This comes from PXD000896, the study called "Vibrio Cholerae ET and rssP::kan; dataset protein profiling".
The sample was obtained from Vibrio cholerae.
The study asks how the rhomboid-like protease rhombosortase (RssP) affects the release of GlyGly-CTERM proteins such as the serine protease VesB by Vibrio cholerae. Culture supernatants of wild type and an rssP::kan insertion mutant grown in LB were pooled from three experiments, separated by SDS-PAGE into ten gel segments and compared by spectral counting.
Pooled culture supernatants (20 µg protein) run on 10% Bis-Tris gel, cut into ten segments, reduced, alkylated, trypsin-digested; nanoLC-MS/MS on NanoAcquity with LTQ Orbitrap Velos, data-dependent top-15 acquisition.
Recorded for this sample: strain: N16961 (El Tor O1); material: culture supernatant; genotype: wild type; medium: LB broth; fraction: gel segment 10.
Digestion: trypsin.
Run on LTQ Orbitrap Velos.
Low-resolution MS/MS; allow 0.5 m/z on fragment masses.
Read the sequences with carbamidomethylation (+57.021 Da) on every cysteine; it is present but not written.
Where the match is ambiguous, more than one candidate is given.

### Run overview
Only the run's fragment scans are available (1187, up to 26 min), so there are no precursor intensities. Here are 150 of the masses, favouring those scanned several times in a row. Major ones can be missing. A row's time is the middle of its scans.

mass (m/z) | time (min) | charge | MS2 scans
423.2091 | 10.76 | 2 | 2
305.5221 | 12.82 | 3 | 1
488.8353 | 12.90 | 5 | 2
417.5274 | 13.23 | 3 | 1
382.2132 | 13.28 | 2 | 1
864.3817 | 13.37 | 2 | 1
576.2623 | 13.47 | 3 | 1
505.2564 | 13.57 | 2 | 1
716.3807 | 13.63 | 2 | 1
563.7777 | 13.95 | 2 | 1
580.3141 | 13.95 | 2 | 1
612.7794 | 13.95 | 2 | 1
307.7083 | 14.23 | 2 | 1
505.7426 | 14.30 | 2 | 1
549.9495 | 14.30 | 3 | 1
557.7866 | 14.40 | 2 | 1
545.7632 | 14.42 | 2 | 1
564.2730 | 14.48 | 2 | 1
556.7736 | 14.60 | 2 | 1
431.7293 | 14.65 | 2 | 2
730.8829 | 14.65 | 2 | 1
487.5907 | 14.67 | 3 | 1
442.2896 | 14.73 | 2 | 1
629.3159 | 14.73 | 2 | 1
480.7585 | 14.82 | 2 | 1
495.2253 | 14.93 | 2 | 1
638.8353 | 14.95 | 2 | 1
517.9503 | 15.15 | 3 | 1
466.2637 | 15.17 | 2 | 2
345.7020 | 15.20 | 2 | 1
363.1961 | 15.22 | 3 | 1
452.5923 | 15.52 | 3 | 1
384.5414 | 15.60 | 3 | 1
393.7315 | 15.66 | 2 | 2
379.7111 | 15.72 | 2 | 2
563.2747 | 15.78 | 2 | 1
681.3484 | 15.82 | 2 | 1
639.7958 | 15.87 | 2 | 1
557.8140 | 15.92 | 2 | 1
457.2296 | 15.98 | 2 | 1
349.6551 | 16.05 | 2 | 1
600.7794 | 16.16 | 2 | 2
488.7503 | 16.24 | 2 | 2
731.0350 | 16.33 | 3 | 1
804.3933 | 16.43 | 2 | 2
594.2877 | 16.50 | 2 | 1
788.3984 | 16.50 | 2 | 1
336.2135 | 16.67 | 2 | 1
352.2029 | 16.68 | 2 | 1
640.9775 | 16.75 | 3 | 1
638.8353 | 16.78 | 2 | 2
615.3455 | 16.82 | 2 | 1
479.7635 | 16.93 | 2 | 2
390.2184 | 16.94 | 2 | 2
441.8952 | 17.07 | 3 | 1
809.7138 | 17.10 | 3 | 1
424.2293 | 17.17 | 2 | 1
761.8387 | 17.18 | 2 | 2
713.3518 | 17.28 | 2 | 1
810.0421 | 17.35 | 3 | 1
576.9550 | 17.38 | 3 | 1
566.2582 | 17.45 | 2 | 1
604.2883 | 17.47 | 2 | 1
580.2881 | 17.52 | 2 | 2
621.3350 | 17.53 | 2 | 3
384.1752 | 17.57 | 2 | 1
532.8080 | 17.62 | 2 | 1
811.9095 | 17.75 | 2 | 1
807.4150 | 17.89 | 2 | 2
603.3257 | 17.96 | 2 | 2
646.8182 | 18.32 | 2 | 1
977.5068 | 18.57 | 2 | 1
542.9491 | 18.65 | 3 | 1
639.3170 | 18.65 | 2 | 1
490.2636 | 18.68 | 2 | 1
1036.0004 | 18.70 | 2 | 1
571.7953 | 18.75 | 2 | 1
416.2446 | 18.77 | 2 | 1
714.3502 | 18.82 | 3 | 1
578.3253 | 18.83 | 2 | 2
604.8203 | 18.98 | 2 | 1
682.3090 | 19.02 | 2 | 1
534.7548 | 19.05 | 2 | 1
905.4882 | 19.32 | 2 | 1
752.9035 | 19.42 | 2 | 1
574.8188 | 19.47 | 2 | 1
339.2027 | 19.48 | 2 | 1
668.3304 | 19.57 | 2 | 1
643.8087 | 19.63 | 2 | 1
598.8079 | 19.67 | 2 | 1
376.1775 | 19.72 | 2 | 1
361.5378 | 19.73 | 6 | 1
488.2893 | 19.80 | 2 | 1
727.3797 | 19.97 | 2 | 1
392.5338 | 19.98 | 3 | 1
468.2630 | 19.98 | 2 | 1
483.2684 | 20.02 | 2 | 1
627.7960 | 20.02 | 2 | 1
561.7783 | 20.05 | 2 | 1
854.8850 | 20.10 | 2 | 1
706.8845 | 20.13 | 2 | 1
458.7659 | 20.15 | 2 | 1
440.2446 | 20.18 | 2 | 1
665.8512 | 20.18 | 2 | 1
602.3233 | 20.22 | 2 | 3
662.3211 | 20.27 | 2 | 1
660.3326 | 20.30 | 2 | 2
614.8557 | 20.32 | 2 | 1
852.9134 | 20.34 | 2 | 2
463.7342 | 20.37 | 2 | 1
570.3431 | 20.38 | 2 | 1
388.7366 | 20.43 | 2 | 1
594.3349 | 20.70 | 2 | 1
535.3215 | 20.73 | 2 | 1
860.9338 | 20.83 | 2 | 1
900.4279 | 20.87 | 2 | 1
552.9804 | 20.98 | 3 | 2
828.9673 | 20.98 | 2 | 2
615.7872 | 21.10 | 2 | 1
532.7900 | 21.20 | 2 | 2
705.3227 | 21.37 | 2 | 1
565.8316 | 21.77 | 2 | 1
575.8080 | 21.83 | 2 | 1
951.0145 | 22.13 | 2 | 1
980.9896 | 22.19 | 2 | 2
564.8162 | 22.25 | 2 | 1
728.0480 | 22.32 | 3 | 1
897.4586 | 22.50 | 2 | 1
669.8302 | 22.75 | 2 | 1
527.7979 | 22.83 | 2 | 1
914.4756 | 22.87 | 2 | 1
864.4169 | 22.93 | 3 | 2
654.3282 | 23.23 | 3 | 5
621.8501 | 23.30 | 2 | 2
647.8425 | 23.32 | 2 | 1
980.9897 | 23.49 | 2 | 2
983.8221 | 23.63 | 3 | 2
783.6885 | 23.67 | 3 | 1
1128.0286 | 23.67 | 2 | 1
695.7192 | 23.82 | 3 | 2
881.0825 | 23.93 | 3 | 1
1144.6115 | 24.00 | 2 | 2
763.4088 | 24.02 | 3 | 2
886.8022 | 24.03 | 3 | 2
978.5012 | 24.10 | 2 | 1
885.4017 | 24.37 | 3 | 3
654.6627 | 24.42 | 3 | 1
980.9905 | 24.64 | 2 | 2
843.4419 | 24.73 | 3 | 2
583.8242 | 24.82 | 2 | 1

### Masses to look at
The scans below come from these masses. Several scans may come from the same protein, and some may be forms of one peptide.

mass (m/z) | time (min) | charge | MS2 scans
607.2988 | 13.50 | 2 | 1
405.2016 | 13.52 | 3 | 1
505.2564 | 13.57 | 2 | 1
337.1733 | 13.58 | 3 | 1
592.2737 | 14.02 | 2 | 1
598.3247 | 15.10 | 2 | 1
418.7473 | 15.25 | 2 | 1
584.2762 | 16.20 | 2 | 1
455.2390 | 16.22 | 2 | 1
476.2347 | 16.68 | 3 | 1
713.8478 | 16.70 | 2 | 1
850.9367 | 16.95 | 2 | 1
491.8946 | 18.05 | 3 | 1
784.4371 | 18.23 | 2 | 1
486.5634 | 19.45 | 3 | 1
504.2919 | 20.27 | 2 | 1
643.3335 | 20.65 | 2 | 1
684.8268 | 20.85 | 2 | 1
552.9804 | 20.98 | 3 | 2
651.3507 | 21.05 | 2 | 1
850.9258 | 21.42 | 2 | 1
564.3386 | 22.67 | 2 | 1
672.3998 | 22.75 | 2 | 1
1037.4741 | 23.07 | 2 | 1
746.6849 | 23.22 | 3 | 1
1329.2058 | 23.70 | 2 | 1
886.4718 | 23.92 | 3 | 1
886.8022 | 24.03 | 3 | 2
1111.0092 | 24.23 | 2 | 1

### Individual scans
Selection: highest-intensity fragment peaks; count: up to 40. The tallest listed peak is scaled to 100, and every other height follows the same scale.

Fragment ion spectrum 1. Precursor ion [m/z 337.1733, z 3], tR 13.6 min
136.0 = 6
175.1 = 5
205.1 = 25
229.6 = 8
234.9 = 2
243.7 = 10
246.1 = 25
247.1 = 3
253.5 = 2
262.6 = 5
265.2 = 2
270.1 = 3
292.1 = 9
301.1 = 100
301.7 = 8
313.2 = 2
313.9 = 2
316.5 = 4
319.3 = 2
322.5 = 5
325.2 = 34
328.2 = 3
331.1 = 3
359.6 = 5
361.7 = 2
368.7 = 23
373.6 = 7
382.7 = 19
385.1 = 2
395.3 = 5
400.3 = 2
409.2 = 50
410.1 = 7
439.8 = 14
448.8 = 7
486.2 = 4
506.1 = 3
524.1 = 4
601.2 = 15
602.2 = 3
Assignment: IRDTDYAR
Estimated confidence: 0.99
From: Flagellin B (flaB, P0C6C4)
Peak identities: [(136.0, "immonium Y"), (175.1, "y1"), (205.1, "y3++"), (243.7, "b4++"), (246.1, "y2"), (262.6, "y4++"), (270.1, "b2"), (292.1, "b5-H2O++"), (301.1, "b5++"), (313.2, "y5++"), (382.7, "b6++"), (385.1, "b3"), (409.2, "y3"), (410.1, "y3 13C"), (439.8, "y7-H2O++"), (448.8, "y7++"), (486.2, "b4"), (506.1, "y4-H2O"), (524.1, "y4"), (601.2, "b5"), (602.2, "b5 13C")]

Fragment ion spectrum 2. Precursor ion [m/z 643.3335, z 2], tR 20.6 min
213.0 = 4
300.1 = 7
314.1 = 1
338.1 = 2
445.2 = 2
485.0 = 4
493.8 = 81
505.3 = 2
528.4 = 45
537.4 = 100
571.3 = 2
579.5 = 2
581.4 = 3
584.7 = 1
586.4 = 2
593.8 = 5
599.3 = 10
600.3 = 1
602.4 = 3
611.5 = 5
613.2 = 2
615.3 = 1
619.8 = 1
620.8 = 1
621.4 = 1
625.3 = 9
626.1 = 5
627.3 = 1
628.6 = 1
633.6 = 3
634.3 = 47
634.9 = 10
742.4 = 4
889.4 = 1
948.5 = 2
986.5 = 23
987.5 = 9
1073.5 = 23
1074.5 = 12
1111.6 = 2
Assignment: VLSPM(+15.99)VGTFYR
Estimated confidence: 0.99
From: Biotin carboxyl carrier protein of acetyl-CoA carboxylase (accB, A0A086SMN1)
Peak identities: [(213.0, "b2"), (300.1, "b3"), (338.1, "y2"), (493.8, "y8++"), (528.4, "y9-H2O++"), (537.4, "y9++"), (586.4, "y4"), (593.8, "y10++"), (625.3, "b6-H2O or y5-H2O"), (634.3, "prec-H2O++"), (742.4, "y6"), (948.5, "b9"), (986.5, "y8"), (987.5, "y8 13C"), (1073.5, "y9"), (1074.5, "y9 13C"), (1111.6, "b10")]

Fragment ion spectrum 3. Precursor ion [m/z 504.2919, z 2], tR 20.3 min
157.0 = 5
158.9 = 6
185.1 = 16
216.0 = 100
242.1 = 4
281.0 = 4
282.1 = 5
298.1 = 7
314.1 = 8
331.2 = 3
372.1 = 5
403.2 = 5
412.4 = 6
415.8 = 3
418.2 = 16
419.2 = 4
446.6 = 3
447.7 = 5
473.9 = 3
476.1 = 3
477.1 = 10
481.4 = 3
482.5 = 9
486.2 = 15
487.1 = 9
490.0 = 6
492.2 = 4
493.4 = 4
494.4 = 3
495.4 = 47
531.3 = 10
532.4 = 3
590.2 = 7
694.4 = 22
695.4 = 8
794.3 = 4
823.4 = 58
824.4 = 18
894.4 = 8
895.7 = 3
Assignment: LAEYISLAK
Estimated confidence: 0.99
From: DUF406 family protein (FXE67_09160, A0A5C9SXP7)
Peak identities: [(157.0, "a2"), (185.1, "b2"), (314.1, "b3"), (331.2, "y3"), (412.4, "y7++"), (418.2, "y4"), (419.2, "y4 13C"), (447.7, "y8++"), (477.1, "b4"), (495.4, "prec-H2O++"), (531.3, "y5"), (532.4, "y5 13C"), (590.2, "b5"), (694.4, "y6"), (695.4, "y6 13C"), (823.4, "y7"), (824.4, "y7 13C"), (894.4, "y8")]

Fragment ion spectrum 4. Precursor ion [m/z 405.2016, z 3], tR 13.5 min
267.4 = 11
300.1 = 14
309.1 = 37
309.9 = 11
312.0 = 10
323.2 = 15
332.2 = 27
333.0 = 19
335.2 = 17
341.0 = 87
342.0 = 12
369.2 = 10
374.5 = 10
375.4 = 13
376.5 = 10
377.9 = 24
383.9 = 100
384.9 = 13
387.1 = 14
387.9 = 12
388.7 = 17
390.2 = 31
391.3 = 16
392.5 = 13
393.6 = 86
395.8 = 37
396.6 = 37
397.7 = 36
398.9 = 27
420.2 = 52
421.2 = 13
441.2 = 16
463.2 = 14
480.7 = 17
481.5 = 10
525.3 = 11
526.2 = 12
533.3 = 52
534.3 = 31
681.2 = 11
Assignment: CKSGTM(+15.99)ISVSK
Estimated confidence: 0.99
From: Lipoprotein (D6U24_07940, A0A246DMH1)
Peak identities: [(267.4, "y5++ or b5++"), (341.0, "y6++ or b6++"), (420.2, "y4"), (421.2, "y4 13C"), (441.2, "b8++"), (463.2, "y9++"), (533.3, "y5"), (681.2, "b6")]

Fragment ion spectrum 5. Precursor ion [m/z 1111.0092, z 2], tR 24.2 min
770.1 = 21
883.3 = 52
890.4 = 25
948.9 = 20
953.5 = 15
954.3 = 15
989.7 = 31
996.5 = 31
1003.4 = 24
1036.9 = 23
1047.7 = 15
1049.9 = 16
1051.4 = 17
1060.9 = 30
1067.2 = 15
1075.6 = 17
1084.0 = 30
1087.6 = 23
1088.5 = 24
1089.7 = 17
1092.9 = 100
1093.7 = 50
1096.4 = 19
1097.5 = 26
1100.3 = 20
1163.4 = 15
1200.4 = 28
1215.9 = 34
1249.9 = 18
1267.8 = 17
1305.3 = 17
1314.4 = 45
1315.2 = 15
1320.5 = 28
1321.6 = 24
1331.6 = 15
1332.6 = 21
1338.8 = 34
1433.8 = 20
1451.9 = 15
Assignment: (-17.03)-QGDDLEELATYINGQTEDVK
Estimated confidence: 0.90
From: Flagellin B (flaB, P0C6C4)
Peak identities: [(770.1, "b7"), (883.3, "b8"), (890.4, "y8"), (1003.4, "y9"), (1200.4, "b11-H2O"), (1267.8, "y11"), (1331.6, "b12"), (1338.8, "y12"), (1433.8, "y13-H2O"), (1451.9, "y13")]

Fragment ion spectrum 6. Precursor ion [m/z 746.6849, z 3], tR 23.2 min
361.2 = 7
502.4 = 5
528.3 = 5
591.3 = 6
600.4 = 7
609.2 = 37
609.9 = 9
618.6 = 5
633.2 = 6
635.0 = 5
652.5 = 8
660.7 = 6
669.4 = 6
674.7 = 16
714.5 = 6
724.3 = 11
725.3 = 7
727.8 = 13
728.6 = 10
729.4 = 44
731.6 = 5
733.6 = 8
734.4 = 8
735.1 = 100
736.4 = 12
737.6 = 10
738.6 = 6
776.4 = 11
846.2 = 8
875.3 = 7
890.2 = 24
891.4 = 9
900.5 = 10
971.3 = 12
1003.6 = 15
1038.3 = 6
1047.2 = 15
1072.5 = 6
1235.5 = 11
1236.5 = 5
Relative to scan 5, this peptide measures about 17.03 Da heavier. The peaks in common include scan 5's y8 and y9. Shifted by that mass: scan 5's b8 to 900.5.
Assignment: QGDDLEELATYINGQTEDVK
Estimated confidence: 0.90
From: Flagellin B (flaB, P0C6C4)
Peak identities: [(361.2, "y3"), (502.4, "y9++"), (591.3, "y5"), (609.2, "b11-H2O++"), (674.7, "b12++"), (776.4, "y7"), (890.2, "y8"), (900.5, "b8"), (971.3, "b9"), (1003.6, "y9"), (1072.5, "b10"), (1235.5, "b11"), (1236.5, "b11 13C")]

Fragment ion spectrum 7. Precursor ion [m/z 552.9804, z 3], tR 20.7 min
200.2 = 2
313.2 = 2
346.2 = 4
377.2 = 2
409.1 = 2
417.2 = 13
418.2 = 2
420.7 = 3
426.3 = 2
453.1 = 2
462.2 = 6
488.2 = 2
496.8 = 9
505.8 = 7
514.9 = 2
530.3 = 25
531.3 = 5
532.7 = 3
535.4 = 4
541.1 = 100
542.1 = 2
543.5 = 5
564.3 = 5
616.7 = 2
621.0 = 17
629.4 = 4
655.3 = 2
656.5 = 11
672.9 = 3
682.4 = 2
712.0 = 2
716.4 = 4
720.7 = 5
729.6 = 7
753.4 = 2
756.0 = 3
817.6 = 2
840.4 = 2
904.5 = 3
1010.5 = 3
Assignment: AQILQQASTSVLAQAK
Estimated confidence: 0.99
From: Flagellin B (flaB, P0C6C4)
Peak identities: [(313.2, "b3"), (346.2, "y3"), (417.2, "y4"), (418.2, "y4 13C"), (420.7, "b8++"), (426.3, "b4"), (462.2, "b9-H2O++"), (488.2, "y10++"), (505.8, "b10-H2O++"), (514.9, "b10++"), (530.3, "y5"), (531.3, "y5 13C"), (543.5, "y11-H2O++"), (564.3, "b11++"), (621.0, "b12++"), (629.4, "y6"), (656.5, "b13++"), (672.9, "y13++"), (682.4, "b6"), (716.4, "y7"), (729.6, "y14++"), (753.4, "b7"), (756.0, "b15++"), (817.6, "y8"), (840.4, "b8"), (904.5, "y9"), (1010.5, "b10-H2O")]

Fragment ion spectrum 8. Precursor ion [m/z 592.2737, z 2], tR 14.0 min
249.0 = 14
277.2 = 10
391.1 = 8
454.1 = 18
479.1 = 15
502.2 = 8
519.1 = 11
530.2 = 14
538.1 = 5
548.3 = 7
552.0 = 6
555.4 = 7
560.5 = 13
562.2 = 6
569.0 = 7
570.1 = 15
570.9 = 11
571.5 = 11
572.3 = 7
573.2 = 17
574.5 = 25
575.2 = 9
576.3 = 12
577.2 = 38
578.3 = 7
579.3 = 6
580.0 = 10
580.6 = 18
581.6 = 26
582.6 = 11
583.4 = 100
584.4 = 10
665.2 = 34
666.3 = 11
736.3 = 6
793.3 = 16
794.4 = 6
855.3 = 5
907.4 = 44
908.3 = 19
Assignment: YLNGAADGM(+15.99)QK
Estimated confidence: 0.99
From: Flagellin B (flaB, P0C6C4)
Peak identities: [(249.0, "a2"), (277.2, "b2"), (391.1, "b3"), (454.1, "y9++"), (479.1, "y4"), (502.2, "b5-NH3"), (519.1, "b5"), (562.2, "a6"), (573.2, "b6-NH3"), (576.3, "y5-H2O"), (577.2, "y5-NH3"), (578.3, "y5-NH3 13C"), (583.4, "prec-H2O++"), (665.2, "y6"), (666.3, "y6 13C"), (736.3, "y7"), (793.3, "y8"), (794.4, "y8 13C"), (907.4, "y9"), (908.3, "y9 13C")]

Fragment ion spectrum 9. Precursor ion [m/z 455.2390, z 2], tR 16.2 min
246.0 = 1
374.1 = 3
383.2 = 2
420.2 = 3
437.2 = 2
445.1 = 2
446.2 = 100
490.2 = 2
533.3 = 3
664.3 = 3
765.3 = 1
Assignment: SGTMISVSK
Estimated confidence: 0.99
From: Lipoprotein (D6U24_07940, A0A246DMH1)
Peak identities: [(246.0, "b3"), (374.1, "y7-H2O++"), (383.2, "y7++"), (420.2, "y4"), (446.2, "prec-H2O++"), (490.2, "b5"), (533.3, "y5"), (664.3, "y6"), (765.3, "y7")]

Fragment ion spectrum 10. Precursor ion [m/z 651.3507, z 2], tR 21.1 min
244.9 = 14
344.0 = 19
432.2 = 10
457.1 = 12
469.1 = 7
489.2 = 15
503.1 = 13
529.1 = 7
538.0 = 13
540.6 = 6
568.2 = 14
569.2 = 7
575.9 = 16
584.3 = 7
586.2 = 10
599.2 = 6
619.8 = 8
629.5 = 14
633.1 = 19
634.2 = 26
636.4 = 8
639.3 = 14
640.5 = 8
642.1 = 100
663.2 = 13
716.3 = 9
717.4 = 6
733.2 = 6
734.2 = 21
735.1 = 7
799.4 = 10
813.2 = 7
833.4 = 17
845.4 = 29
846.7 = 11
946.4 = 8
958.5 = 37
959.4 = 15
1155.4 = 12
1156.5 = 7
Assignment: DEVIENLGTIAK
Estimated confidence: 0.98
From: Chaperone protein HtpG (htpG, P22359)
Peak identities: [(244.9, "b2"), (344.0, "b3"), (432.2, "y4"), (457.1, "b4"), (489.2, "y5"), (529.1, "y10++"), (568.2, "b5-H2O"), (584.3, "y6-H2O"), (586.2, "b5"), (642.1, "prec-H2O++"), (716.3, "y7"), (813.2, "b7"), (845.4, "y8"), (958.5, "y9"), (959.4, "y9 13C"), (1155.4, "b11"), (1156.5, "b11 13C")]

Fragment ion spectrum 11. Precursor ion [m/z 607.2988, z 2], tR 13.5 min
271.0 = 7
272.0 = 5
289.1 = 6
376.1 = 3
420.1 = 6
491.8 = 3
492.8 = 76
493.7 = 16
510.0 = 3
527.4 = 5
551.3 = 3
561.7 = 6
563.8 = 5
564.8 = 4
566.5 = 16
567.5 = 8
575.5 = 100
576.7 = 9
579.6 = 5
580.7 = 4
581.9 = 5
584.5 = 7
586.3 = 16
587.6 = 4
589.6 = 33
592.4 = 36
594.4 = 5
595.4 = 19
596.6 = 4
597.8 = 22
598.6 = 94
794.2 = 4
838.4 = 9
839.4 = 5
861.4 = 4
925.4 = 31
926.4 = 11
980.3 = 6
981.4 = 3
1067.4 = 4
Assignment: CKSGTM(+15.99)ISVSK
Estimated confidence: 0.99
From: Lipoprotein (D6U24_07940, A0A246DMH1)
Peak identities: [(271.0, "b2-H2O"), (289.1, "b2"), (376.1, "b3"), (420.1, "y4"), (527.4, "y10++"), (598.6, "prec-H2O++"), (794.2, "b7"), (838.4, "y8"), (839.4, "y8 13C"), (925.4, "y9"), (926.4, "y9 13C"), (980.3, "b9"), (981.4, "b9 13C"), (1067.4, "b10")]

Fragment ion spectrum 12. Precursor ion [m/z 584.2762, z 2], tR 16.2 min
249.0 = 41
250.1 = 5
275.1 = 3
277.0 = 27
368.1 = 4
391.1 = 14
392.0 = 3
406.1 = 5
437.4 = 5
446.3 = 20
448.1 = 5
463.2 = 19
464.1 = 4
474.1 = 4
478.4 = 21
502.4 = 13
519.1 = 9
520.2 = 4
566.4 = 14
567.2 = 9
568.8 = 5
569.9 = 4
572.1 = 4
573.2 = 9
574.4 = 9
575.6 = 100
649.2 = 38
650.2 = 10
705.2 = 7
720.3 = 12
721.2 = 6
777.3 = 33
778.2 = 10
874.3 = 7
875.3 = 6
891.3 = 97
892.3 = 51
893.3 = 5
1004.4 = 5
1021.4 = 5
Compared with scan 8, the neutral mass is about 15.99 Da lighter. The peaks in common include scan 8's b2, b3 and b5. Moved by the same mass: scan 8's y4 to 463.2, y6 to 649.2, y7 to 720.3, y8 to 777.3, y9 to 891.3.
Assignment: YLNGAADGMQK
Estimated confidence: 0.99
From: Flagellin B (flaB, P0C6C4)
Peak identities: [(249.0, "a2"), (275.1, "y2"), (277.0, "b2"), (391.1, "b3"), (392.0, "b3 13C"), (406.1, "y3"), (446.3, "y9++"), (448.1, "b4"), (463.2, "y4"), (464.1, "y4 13C"), (519.1, "b5"), (520.2, "b5 13C"), (572.1, "b6-H2O"), (573.2, "b6-NH3"), (575.6, "prec-H2O++"), (649.2, "y6"), (650.2, "y6 13C"), (705.2, "b7"), (720.3, "y7"), (721.2, "y7 13C"), (777.3, "y8"), (778.2, "y8 13C"), (874.3, "y9-NH3"), (891.3, "y9"), (892.3, "y9 13C"), (1021.4, "b10")]

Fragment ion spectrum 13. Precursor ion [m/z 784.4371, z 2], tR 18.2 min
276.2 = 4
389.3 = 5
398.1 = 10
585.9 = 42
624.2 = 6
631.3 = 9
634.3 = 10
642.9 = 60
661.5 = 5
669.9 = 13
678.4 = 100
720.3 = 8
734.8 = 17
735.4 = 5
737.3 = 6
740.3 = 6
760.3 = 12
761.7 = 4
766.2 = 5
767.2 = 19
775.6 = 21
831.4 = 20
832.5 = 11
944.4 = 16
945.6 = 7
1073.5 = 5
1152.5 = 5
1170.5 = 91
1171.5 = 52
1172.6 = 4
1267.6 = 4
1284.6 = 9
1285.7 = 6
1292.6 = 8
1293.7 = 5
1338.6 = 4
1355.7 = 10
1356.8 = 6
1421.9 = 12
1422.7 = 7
Assignment: VLANPELAENKLEK
Estimated confidence: 0.99
From: Macrodomain Ori protein (FXF03_20335, A0ABD7SHT2)
Peak identities: [(276.2, "y2"), (389.3, "y3"), (398.1, "b4"), (585.9, "y10++"), (624.2, "b6"), (631.3, "y5"), (634.3, "y11-H2O++ or y11-NH3++"), (642.9, "y11++"), (678.4, "y12++"), (720.3, "b7-NH3"), (734.8, "y13++"), (737.3, "b7"), (760.3, "y6"), (775.6, "prec-H2O++"), (831.4, "y7"), (832.5, "y7 13C"), (944.4, "y8"), (945.6, "y8 13C"), (1073.5, "y9"), (1152.5, "y10-H2O"), (1170.5, "y10"), (1171.5, "y10 13C"), (1267.6, "y11-NH3"), (1284.6, "y11"), (1285.7, "y11 13C"), (1292.6, "b12"), (1293.7, "b12 13C"), (1338.6, "y12-NH3"), (1355.7, "y12"), (1356.8, "y12 13C"), (1421.9, "b13"), (1422.7, "b13 13C")]

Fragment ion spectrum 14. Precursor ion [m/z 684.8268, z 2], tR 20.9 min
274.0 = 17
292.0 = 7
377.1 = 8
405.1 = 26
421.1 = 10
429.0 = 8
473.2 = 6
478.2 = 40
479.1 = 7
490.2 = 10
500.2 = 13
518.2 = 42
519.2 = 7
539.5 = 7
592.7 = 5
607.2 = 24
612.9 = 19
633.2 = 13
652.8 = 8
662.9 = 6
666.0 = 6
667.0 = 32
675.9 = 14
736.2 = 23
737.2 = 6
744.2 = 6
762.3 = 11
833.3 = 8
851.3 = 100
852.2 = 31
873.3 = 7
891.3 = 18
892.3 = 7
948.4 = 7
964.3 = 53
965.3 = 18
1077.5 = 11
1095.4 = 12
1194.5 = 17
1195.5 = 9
Assignment: GSFLIDEEGM(+15.99)VR
Estimated confidence: 0.99
From: Thioredoxin peroxidase (VC_0731, Q9KTZ9)
Peak identities: [(274.0, "b3-H2O or y2"), (292.0, "b3"), (377.1, "a4"), (405.1, "b4"), (421.1, "y3"), (478.2, "y4"), (479.1, "y4 13C"), (490.2, "a5"), (500.2, "b5-H2O"), (518.2, "b5"), (519.2, "b5 13C"), (539.5, "y9++"), (607.2, "y5"), (612.9, "y10++"), (633.2, "b6"), (675.9, "prec-H2O++"), (736.2, "y6"), (737.2, "y6 13C"), (744.2, "b7-H2O"), (762.3, "b7"), (833.3, "y7-H2O"), (851.3, "y7"), (852.2, "y7 13C"), (873.3, "b8-H2O"), (891.3, "b8"), (892.3, "b8 13C"), (948.4, "b9"), (964.3, "y8"), (965.3, "y8 13C"), (1077.5, "y9"), (1095.4, "b10"), (1194.5, "b11"), (1195.5, "b11 13C")]

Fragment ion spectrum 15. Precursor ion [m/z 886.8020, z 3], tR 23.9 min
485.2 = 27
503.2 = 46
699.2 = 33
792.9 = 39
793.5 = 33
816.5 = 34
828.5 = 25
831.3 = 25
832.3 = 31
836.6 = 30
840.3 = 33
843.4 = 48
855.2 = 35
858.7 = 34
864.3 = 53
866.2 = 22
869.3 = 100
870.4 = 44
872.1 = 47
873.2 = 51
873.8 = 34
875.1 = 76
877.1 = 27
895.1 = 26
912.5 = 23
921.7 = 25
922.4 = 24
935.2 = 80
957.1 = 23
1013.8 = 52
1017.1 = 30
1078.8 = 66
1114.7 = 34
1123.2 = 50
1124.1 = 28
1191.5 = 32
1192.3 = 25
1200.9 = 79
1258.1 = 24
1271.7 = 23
Assignment: DVTVANVDVSTVAGSQEAVSILDGALK
Estimated confidence: 0.60
From: a variant or close relative of Flagellin B (flaB, P0C6C4), if the peptide is right
Peak identities: [(485.2, "y5-H2O"), (503.2, "y5"), (699.2, "b7"), (816.5, "y8"), (836.6, "b17++"), (873.8, "y18++"), (921.7, "b19++"), (1078.8, "b22++"), (1271.7, "b13")]

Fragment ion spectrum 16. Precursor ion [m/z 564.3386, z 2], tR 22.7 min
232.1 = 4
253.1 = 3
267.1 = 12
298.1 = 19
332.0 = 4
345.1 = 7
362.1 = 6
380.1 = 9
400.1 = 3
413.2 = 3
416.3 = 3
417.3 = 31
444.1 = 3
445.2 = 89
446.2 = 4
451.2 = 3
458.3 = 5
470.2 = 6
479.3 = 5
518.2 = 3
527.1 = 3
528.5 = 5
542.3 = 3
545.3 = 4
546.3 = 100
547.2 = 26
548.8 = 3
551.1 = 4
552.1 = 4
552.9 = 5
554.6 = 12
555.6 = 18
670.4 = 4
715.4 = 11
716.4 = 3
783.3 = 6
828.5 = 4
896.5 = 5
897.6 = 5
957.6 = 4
Assignment: AVEIGSLLLGR
Estimated confidence: 0.99
From: Tryptophanase (tnaA, Q9KN05)
Peak identities: [(232.1, "y2"), (345.1, "y3"), (413.2, "b4"), (458.3, "y4"), (470.2, "b5"), (479.3, "y9++"), (555.6, "prec-H2O++"), (670.4, "b7"), (715.4, "y7"), (716.4, "y7 13C"), (783.3, "b8"), (828.5, "y8"), (896.5, "b9"), (957.6, "y9")]

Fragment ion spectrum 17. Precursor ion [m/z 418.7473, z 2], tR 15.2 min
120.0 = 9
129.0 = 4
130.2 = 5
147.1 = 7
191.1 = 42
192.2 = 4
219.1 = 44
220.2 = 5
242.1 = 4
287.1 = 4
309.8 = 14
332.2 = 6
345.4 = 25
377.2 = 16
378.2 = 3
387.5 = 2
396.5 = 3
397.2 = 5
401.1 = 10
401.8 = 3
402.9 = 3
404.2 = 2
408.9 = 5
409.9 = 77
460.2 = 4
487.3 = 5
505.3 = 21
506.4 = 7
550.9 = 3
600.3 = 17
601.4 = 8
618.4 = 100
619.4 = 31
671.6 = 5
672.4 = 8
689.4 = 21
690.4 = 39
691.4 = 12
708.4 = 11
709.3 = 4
Assignment: FALKTEK
Estimated confidence: 0.98
From: Lipoprotein (D6U24_07940, A0A246DMH1)
Peak identities: [(129.0, "y1-H2O"), (147.1, "y1"), (191.1, "a2"), (219.1, "b2"), (309.8, "y5++"), (332.2, "b3"), (345.4, "y6++"), (377.2, "y3"), (378.2, "y3 13C"), (409.9, "prec-H2O++"), (460.2, "b4"), (487.3, "y4-H2O"), (505.3, "y4"), (506.4, "y4 13C"), (600.3, "y5-H2O"), (618.4, "y5"), (619.4, "y5 13C"), (689.4, "y6"), (690.4, "b6"), (691.4, "b6 13C")]

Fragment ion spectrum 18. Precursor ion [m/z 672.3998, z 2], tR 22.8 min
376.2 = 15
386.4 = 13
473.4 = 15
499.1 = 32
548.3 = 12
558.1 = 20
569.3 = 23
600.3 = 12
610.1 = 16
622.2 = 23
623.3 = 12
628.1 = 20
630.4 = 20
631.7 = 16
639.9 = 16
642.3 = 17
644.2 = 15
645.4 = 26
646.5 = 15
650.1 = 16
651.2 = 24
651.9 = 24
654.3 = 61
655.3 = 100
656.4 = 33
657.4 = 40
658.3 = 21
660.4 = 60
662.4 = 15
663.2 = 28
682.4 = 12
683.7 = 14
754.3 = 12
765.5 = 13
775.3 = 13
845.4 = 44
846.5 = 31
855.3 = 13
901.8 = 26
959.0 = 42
Assignment: GAEQIYIPVLIK
Estimated confidence: 0.90
From: Tryptophanase (tnaA, Q9KN05)
Peak identities: [(499.1, "b5"), (569.3, "y5"), (663.2, "prec-H2O++"), (682.4, "y6"), (775.3, "b7"), (845.4, "y7"), (855.3, "b8-NH3")]

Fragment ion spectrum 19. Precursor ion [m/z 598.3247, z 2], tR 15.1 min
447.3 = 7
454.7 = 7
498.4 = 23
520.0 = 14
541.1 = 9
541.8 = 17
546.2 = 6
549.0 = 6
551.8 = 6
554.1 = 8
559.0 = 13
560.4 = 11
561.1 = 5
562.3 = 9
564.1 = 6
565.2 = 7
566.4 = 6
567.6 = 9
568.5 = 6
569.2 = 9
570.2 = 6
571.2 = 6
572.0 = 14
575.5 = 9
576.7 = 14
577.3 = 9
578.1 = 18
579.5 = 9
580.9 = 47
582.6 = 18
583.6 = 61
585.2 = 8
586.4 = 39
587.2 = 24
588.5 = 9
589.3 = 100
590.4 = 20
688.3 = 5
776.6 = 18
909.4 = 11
Assignment: LSSGYKINSAR
Estimated confidence: 0.99
From: Flagellin B (flaB, P0C6C4)
Peak identities: [(447.3, "y4"), (454.7, "y8++"), (498.4, "y9++"), (541.8, "y10++"), (560.4, "y5"), (589.3, "prec-H2O++"), (688.3, "y6")]

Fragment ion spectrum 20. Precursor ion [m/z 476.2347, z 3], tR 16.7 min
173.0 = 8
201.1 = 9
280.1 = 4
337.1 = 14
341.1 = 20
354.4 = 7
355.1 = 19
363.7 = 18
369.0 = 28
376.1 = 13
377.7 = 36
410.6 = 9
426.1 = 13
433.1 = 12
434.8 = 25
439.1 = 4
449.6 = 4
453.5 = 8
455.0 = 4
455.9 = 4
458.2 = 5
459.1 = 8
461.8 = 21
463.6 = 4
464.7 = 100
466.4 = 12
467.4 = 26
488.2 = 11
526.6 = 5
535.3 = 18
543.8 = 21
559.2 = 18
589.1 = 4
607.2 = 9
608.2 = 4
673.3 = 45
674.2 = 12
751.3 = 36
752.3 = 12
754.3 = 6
Assignment: NHALNGFNAM(+15.99)PPK
Estimated confidence: 0.99
From: Cytochrome c5 family protein (D6U24_18410, A0A0H6WUT7)
Peak identities: [(280.1, "y5++"), (337.1, "y6++"), (341.1, "y3"), (377.7, "b7++"), (410.6, "y7++"), (434.8, "b8++"), (439.1, "y8++"), (488.2, "y4"), (543.8, "b10++"), (559.2, "y5"), (607.2, "b6"), (608.2, "b6 13C"), (673.3, "y6"), (674.2, "y6 13C"), (754.3, "b7")]

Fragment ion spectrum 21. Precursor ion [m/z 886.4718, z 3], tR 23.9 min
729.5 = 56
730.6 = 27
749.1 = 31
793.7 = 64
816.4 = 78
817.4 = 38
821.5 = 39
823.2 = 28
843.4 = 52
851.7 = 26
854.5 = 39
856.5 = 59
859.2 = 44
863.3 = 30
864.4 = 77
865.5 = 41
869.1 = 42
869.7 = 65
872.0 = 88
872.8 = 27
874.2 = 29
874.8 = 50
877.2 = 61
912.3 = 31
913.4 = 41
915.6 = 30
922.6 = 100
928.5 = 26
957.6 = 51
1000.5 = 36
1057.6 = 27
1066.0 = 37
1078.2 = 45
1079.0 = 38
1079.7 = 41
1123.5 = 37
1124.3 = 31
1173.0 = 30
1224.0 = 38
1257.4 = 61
Assignment: NVTVADVNVSTVAGSQEAVSILDGALK
Estimated confidence: 0.60
From: Flagellin B (flaB, P0C6C4), if the peptide is right
Peak identities: [(729.5, "y7"), (730.6, "y7 13C"), (816.4, "y8"), (817.4, "y8 13C"), (872.0, "b18++"), (915.6, "y9"), (1078.2, "b22++")]

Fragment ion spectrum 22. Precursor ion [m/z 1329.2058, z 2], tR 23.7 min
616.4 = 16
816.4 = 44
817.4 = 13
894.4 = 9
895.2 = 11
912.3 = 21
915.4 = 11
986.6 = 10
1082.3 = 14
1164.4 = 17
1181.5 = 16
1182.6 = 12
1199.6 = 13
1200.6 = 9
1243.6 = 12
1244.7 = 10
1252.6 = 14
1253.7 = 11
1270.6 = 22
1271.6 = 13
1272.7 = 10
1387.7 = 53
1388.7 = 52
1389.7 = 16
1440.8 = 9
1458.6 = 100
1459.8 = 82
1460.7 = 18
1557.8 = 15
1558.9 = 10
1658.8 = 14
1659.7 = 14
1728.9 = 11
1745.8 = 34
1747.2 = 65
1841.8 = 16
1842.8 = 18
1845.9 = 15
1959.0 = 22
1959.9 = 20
Assignment: NVTVADVNVSTVAGSQEAVSILDGALK
Estimated confidence: 0.90
From: Flagellin B (flaB, P0C6C4)
Peak identities: [(616.4, "y6"), (816.4, "y8"), (817.4, "y8 13C"), (894.4, "b9-H2O"), (912.3, "b9"), (915.4, "y9"), (986.6, "y10"), (1082.3, "b11-H2O"), (1181.5, "b12-H2O"), (1199.6, "b12"), (1200.6, "b12 13C"), (1243.6, "y12"), (1244.7, "y12 13C"), (1252.6, "b13-H2O"), (1253.7, "b13-H2O 13C"), (1270.6, "b13"), (1271.6, "b13 13C"), (1387.7, "y14"), (1388.7, "y14 13C"), (1458.6, "y15"), (1459.8, "y15 13C"), (1557.8, "y16"), (1558.9, "y16 13C"), (1658.8, "y17"), (1659.7, "y17 13C"), (1728.9, "y18-NH3"), (1745.8, "y18"), (1841.8, "b19"), (1842.8, "b19 13C"), (1959.0, "y20"), (1959.9, "y20 13C")]

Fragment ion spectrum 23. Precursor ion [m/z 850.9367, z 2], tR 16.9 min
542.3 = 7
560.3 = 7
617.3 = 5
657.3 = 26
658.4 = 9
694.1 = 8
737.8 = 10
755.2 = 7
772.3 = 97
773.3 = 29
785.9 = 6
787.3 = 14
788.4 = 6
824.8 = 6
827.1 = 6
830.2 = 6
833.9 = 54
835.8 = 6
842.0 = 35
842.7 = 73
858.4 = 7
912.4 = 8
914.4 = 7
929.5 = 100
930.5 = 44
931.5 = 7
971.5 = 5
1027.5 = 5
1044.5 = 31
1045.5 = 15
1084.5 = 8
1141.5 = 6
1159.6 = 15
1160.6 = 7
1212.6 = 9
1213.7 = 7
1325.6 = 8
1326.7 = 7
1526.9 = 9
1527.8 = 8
Assignment: INSARDDAAGLQISNR
Estimated confidence: 0.99
From: Flagellin B (flaB, P0C6C4)
Peak identities: [(542.3, "b5"), (617.3, "y5"), (657.3, "b6"), (694.1, "y13++"), (737.8, "y14++"), (755.2, "b7-NH3"), (772.3, "b7"), (773.3, "b7 13C"), (787.3, "y7"), (788.4, "y7 13C"), (842.0, "prec-H2O++"), (858.4, "y8"), (912.4, "y9-NH3"), (914.4, "b9"), (929.5, "y9"), (930.5, "y9 13C"), (971.5, "b10"), (1027.5, "y10-NH3"), (1044.5, "y10"), (1045.5, "y10 13C"), (1084.5, "b11"), (1141.5, "y11-H2O"), (1159.6, "y11"), (1160.6, "y11 13C"), (1212.6, "b12"), (1213.7, "b12 13C"), (1325.6, "b13"), (1326.7, "b13 13C"), (1526.9, "b15"), (1527.8, "b15 13C")]

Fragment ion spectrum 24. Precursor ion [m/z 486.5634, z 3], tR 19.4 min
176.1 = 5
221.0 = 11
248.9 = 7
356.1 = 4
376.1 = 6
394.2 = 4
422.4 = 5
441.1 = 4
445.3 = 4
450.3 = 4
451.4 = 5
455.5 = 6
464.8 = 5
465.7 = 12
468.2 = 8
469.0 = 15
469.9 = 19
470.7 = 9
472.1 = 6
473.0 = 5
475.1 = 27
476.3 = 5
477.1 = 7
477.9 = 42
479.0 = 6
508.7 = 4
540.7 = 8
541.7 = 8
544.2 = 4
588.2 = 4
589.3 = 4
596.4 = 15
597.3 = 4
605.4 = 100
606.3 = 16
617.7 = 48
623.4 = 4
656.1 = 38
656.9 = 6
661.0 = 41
Assignment: FTESNKYYMFK
Estimated confidence: 0.95
From: Lipoprotein (D6U24_07940, A0A246DMH1)
Peak identities: [(221.0, "a2"), (248.9, "b2"), (376.1, "y5++"), (540.7, "y8++"), (588.2, "y4"), (596.4, "y9-H2O++ or y9-NH3++"), (605.4, "y9++"), (656.1, "b10++ or y10++")]

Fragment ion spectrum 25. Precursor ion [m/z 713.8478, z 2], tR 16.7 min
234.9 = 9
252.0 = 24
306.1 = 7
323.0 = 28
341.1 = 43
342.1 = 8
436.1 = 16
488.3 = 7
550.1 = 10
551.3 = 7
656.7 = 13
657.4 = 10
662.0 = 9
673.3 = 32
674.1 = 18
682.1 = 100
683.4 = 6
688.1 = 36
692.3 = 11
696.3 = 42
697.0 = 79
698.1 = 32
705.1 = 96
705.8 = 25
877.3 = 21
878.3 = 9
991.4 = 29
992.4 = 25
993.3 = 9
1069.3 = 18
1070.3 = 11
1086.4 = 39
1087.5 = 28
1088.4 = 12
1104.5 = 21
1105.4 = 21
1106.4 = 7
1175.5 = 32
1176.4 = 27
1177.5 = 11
The same neutral mass as scan 20, in a different charge state and at about the same time. The peaks in common include that scan's y3, y4 and y6.
Assignment: NHALNGFNAM(+15.99)PPK
Estimated confidence: 0.99
From: Cytochrome c5 family protein (D6U24_18410, A0A0H6WUT7)
Peak identities: [(234.9, "b2-NH3"), (252.0, "b2"), (306.1, "b3-NH3"), (323.0, "b3"), (341.1, "y3"), (436.1, "b4"), (488.3, "y4"), (550.1, "b5"), (656.7, "y12++"), (673.3, "y6"), (705.1, "prec-H2O++"), (877.3, "y8"), (878.3, "y8 13C"), (991.4, "y9"), (1069.3, "b10-NH3"), (1070.3, "b10-NH3 13C"), (1086.4, "b10"), (1087.5, "b10 13C"), (1104.5, "y10"), (1175.5, "y11"), (1176.4, "y11 13C")]

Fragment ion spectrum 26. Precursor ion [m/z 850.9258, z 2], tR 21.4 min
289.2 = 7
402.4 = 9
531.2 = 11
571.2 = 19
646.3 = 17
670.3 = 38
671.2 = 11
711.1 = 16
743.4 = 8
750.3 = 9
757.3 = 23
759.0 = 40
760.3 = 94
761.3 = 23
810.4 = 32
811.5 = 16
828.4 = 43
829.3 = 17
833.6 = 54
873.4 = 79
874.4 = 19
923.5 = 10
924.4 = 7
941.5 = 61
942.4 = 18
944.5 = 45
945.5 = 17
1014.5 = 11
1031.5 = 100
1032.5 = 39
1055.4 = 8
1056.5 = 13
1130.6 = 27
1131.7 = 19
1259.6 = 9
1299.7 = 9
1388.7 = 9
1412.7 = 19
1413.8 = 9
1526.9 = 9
Assignment: AIQEEVSALNDELNR
Estimated confidence: 0.99
From: Flagellin B (flaB, P0C6C4)
Peak identities: [(289.2, "y2"), (531.2, "y4"), (571.2, "b5"), (646.3, "y5"), (670.3, "b6"), (671.2, "b6 13C"), (743.4, "y6-NH3"), (757.3, "b7"), (759.0, "y13++"), (760.3, "y6"), (761.3, "y6 13C"), (810.4, "b8-H2O"), (811.5, "b8-H2O 13C"), (828.4, "b8"), (829.3, "b8 13C"), (873.4, "y7"), (874.4, "y7 13C"), (923.5, "b9-H2O"), (941.5, "b9"), (942.4, "b9 13C"), (944.5, "y8"), (945.5, "y8 13C"), (1014.5, "y9-NH3"), (1031.5, "y9"), (1032.5, "y9 13C"), (1055.4, "b10"), (1130.6, "y10"), (1131.7, "y10 13C"), (1259.6, "y11"), (1299.7, "b12"), (1388.7, "y12"), (1412.7, "b13"), (1413.8, "b13 13C"), (1526.9, "b14")]

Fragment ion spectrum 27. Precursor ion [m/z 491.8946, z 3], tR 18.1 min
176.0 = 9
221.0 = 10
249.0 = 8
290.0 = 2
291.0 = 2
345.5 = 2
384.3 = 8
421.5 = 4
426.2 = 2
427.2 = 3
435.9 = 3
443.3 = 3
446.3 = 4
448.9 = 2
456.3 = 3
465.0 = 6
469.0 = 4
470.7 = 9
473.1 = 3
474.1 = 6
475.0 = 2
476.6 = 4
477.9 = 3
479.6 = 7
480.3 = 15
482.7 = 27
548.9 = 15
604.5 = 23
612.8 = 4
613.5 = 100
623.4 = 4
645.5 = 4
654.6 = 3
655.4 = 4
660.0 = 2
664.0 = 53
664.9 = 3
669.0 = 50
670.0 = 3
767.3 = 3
Relative to scan 24, this peptide measures about 15.99 Da heavier. Shared peaks include that scan's b2. Moved by the same mass, divided by the ion's charge: scan 24's y5++ to 384.3, y8++ to 548.9, y9++ to 613.5.
Assignment: FTESNKYYM(+15.99)FK
Estimated confidence: 0.99
From: Lipoprotein (D6U24_07940, A0A246DMH1)
Peak identities: [(221.0, "a2 or y3++"), (249.0, "b2"), (384.3, "y5++"), (465.0, "b4"), (548.9, "y8++"), (613.5, "y9++"), (664.0, "y10++"), (767.3, "y5")]

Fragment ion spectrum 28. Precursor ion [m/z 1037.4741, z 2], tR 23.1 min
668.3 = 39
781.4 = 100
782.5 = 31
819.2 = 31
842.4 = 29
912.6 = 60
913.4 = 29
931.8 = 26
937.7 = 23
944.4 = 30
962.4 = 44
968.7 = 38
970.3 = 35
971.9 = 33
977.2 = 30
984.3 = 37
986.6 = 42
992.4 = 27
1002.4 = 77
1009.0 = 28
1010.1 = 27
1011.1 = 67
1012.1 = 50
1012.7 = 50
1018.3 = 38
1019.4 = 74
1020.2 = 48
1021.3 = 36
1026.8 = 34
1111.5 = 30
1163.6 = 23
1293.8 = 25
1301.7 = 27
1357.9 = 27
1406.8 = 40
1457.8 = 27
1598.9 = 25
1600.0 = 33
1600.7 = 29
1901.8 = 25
Assignment: SFQIGADSGEAVMLSMGSMR
Estimated confidence: 0.90
From: Flagellin B (flaB, P0C6C4)
Peak identities: [(668.3, "y6"), (781.4, "y7"), (782.5, "y7 13C"), (912.6, "y8"), (992.4, "b10"), (1293.8, "b13"), (1406.8, "b14"), (1598.9, "y16")]

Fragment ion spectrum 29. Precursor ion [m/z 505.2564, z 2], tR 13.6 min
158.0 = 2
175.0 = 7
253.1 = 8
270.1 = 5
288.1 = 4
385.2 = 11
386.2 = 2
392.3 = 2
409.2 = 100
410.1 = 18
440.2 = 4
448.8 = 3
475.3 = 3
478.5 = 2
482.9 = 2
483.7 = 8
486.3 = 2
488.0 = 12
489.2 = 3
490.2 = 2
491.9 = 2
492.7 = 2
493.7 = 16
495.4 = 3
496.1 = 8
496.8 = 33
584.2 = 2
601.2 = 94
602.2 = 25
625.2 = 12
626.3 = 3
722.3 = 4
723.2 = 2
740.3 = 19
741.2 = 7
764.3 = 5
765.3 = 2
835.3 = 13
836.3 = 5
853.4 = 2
The same neutral mass as scan 1, at another charge and at about the same time. The peaks in common include that scan's b2, b3, b4, b5, y1, y3 and y7++.
Assignment: IRDTDYAR
Estimated confidence: 0.99
From: Flagellin B (flaB, P0C6C4)
Peak identities: [(175.0, "y1"), (253.1, "b2-NH3"), (270.1, "b2"), (385.2, "b3"), (386.2, "b3 13C"), (409.2, "y3"), (410.1, "y3 13C"), (448.8, "y7++"), (486.3, "b4"), (496.1, "prec-H2O++"), (584.2, "b5-NH3"), (601.2, "b5"), (602.2, "b5 13C"), (625.2, "y5"), (626.3, "y5 13C"), (722.3, "y6-H2O"), (740.3, "y6"), (741.2, "y6 13C"), (764.3, "b6"), (765.3, "b6 13C"), (835.3, "b7"), (836.3, "b7 13C")]

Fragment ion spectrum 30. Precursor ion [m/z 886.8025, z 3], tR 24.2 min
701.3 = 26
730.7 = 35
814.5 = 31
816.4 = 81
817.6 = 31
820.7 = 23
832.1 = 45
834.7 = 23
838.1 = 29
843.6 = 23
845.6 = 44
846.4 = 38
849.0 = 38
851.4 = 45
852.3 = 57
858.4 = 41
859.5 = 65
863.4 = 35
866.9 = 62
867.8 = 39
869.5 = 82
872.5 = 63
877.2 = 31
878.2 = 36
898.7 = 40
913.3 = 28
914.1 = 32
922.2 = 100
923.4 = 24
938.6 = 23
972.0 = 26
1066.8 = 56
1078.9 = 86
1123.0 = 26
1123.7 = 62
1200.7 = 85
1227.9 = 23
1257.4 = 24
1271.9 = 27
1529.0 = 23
Assignment: DVTVANVDVSTVAGSQEAVSILDGALK
Estimated confidence: 0.60
From: a variant or close relative of Flagellin B (flaB, P0C6C4), if the peptide is right
Peak identities: [(814.5, "b8"), (816.4, "y8"), (817.6, "y8 13C"), (872.5, "b18++"), (913.3, "b19-H2O++ or b9"), (922.2, "b19++"), (923.4, "y19++"), (972.0, "y20-H2O++ or y20-NH3++"), (1078.9, "b22++"), (1123.0, "y23++"), (1200.7, "b12"), (1271.9, "b13 or y26++")]

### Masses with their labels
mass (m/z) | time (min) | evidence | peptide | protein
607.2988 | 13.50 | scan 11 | CKSGTM(+15.99)ISVSK | Lipoprotein (A0A246DMH1)
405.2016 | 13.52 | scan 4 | CKSGTM(+15.99)ISVSK | Lipoprotein (A0A246DMH1)
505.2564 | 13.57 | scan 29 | IRDTDYAR | flaB
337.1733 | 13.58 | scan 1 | IRDTDYAR | flaB
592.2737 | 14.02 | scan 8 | YLNGAADGM(+15.99)QK | flaB
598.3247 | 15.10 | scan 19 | LSSGYKINSAR | flaB
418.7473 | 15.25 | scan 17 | FALKTEK | Lipoprotein (A0A246DMH1)
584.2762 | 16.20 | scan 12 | YLNGAADGMQK | flaB
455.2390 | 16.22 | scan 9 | SGTMISVSK | Lipoprotein (A0A246DMH1)
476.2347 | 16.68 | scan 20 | NHALNGFNAM(+15.99)PPK | Cytochrome c5 family protein (A0A0H6WUT7)
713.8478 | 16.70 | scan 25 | NHALNGFNAM(+15.99)PPK | Cytochrome c5 family protein (A0A0H6WUT7)
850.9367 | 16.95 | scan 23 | INSARDDAAGLQISNR | flaB
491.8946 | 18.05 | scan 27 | FTESNKYYM(+15.99)FK | Lipoprotein (A0A246DMH1)
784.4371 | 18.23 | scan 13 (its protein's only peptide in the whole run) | VLANPELAENKLEK | Macrodomain Ori protein (A0ABD7SHT2) (rests on one peptide)
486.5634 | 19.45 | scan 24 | FTESNKYYMFK | Lipoprotein (A0A246DMH1)
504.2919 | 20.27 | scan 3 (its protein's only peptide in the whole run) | LAEYISLAK | DUF406 family protein (A0A5C9SXP7) (rests on one peptide)
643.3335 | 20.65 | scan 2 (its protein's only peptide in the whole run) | VLSPM(+15.99)VGTFYR | accB (rests on one peptide)
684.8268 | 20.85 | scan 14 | GSFLIDEEGM(+15.99)VR | Thioredoxin peroxidase (Q9KTZ9)
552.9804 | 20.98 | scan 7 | AQILQQASTSVLAQAK | flaB
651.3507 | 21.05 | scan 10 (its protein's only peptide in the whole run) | DEVIENLGTIAK | htpG (rests on one peptide)
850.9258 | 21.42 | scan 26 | AIQEEVSALNDELNR | flaB
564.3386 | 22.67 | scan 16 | AVEIGSLLLGR | tnaA
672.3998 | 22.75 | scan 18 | GAEQIYIPVLIK | tnaA
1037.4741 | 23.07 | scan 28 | SFQIGADSGEAVMLSMGSMR | flaB
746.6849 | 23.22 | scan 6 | QGDDLEELATYINGQTEDVK | flaB
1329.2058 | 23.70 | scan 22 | NVTVADVNVSTVAGSQEAVSILDGALK | flaB
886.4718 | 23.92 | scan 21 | NVTVADVNVSTVAGSQEAVSILDGALK (uncertain) | flaB, if the peptide is right
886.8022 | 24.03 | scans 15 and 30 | DVTVANVDVSTVAGSQEAVSILDGALK (uncertain) | a variant or close relative of flaB, if the peptide is right
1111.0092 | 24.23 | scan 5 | (-17.03)-QGDDLEELATYINGQTEDVK | flaB

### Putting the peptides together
- Scans 1, 5, 6, 7, 8, 12, 19, 22, 23, 26, 28 and 29: 9 peptides of Flagellin B (flaB, P0C6C4). These scans cover residues 17-27, 32-53, 111-125, 146-165, 214-233, 272-298, 335-342 and 350-365 of its 376 residues. Scans 15, 21 and 30 may belong here too.
- Scans 4, 9, 11, 17, 24 and 27: 4 peptides of Lipoprotein (D6U24_07940, A0A246DMH1). These scans cover residues 69-75 and 96-117 of its 117 residues.
- Scans 16 and 18: 2 peptides of Tryptophanase (tnaA, Q9KN05). These scans cover residues 104-115 and 393-403 of its 472 residues.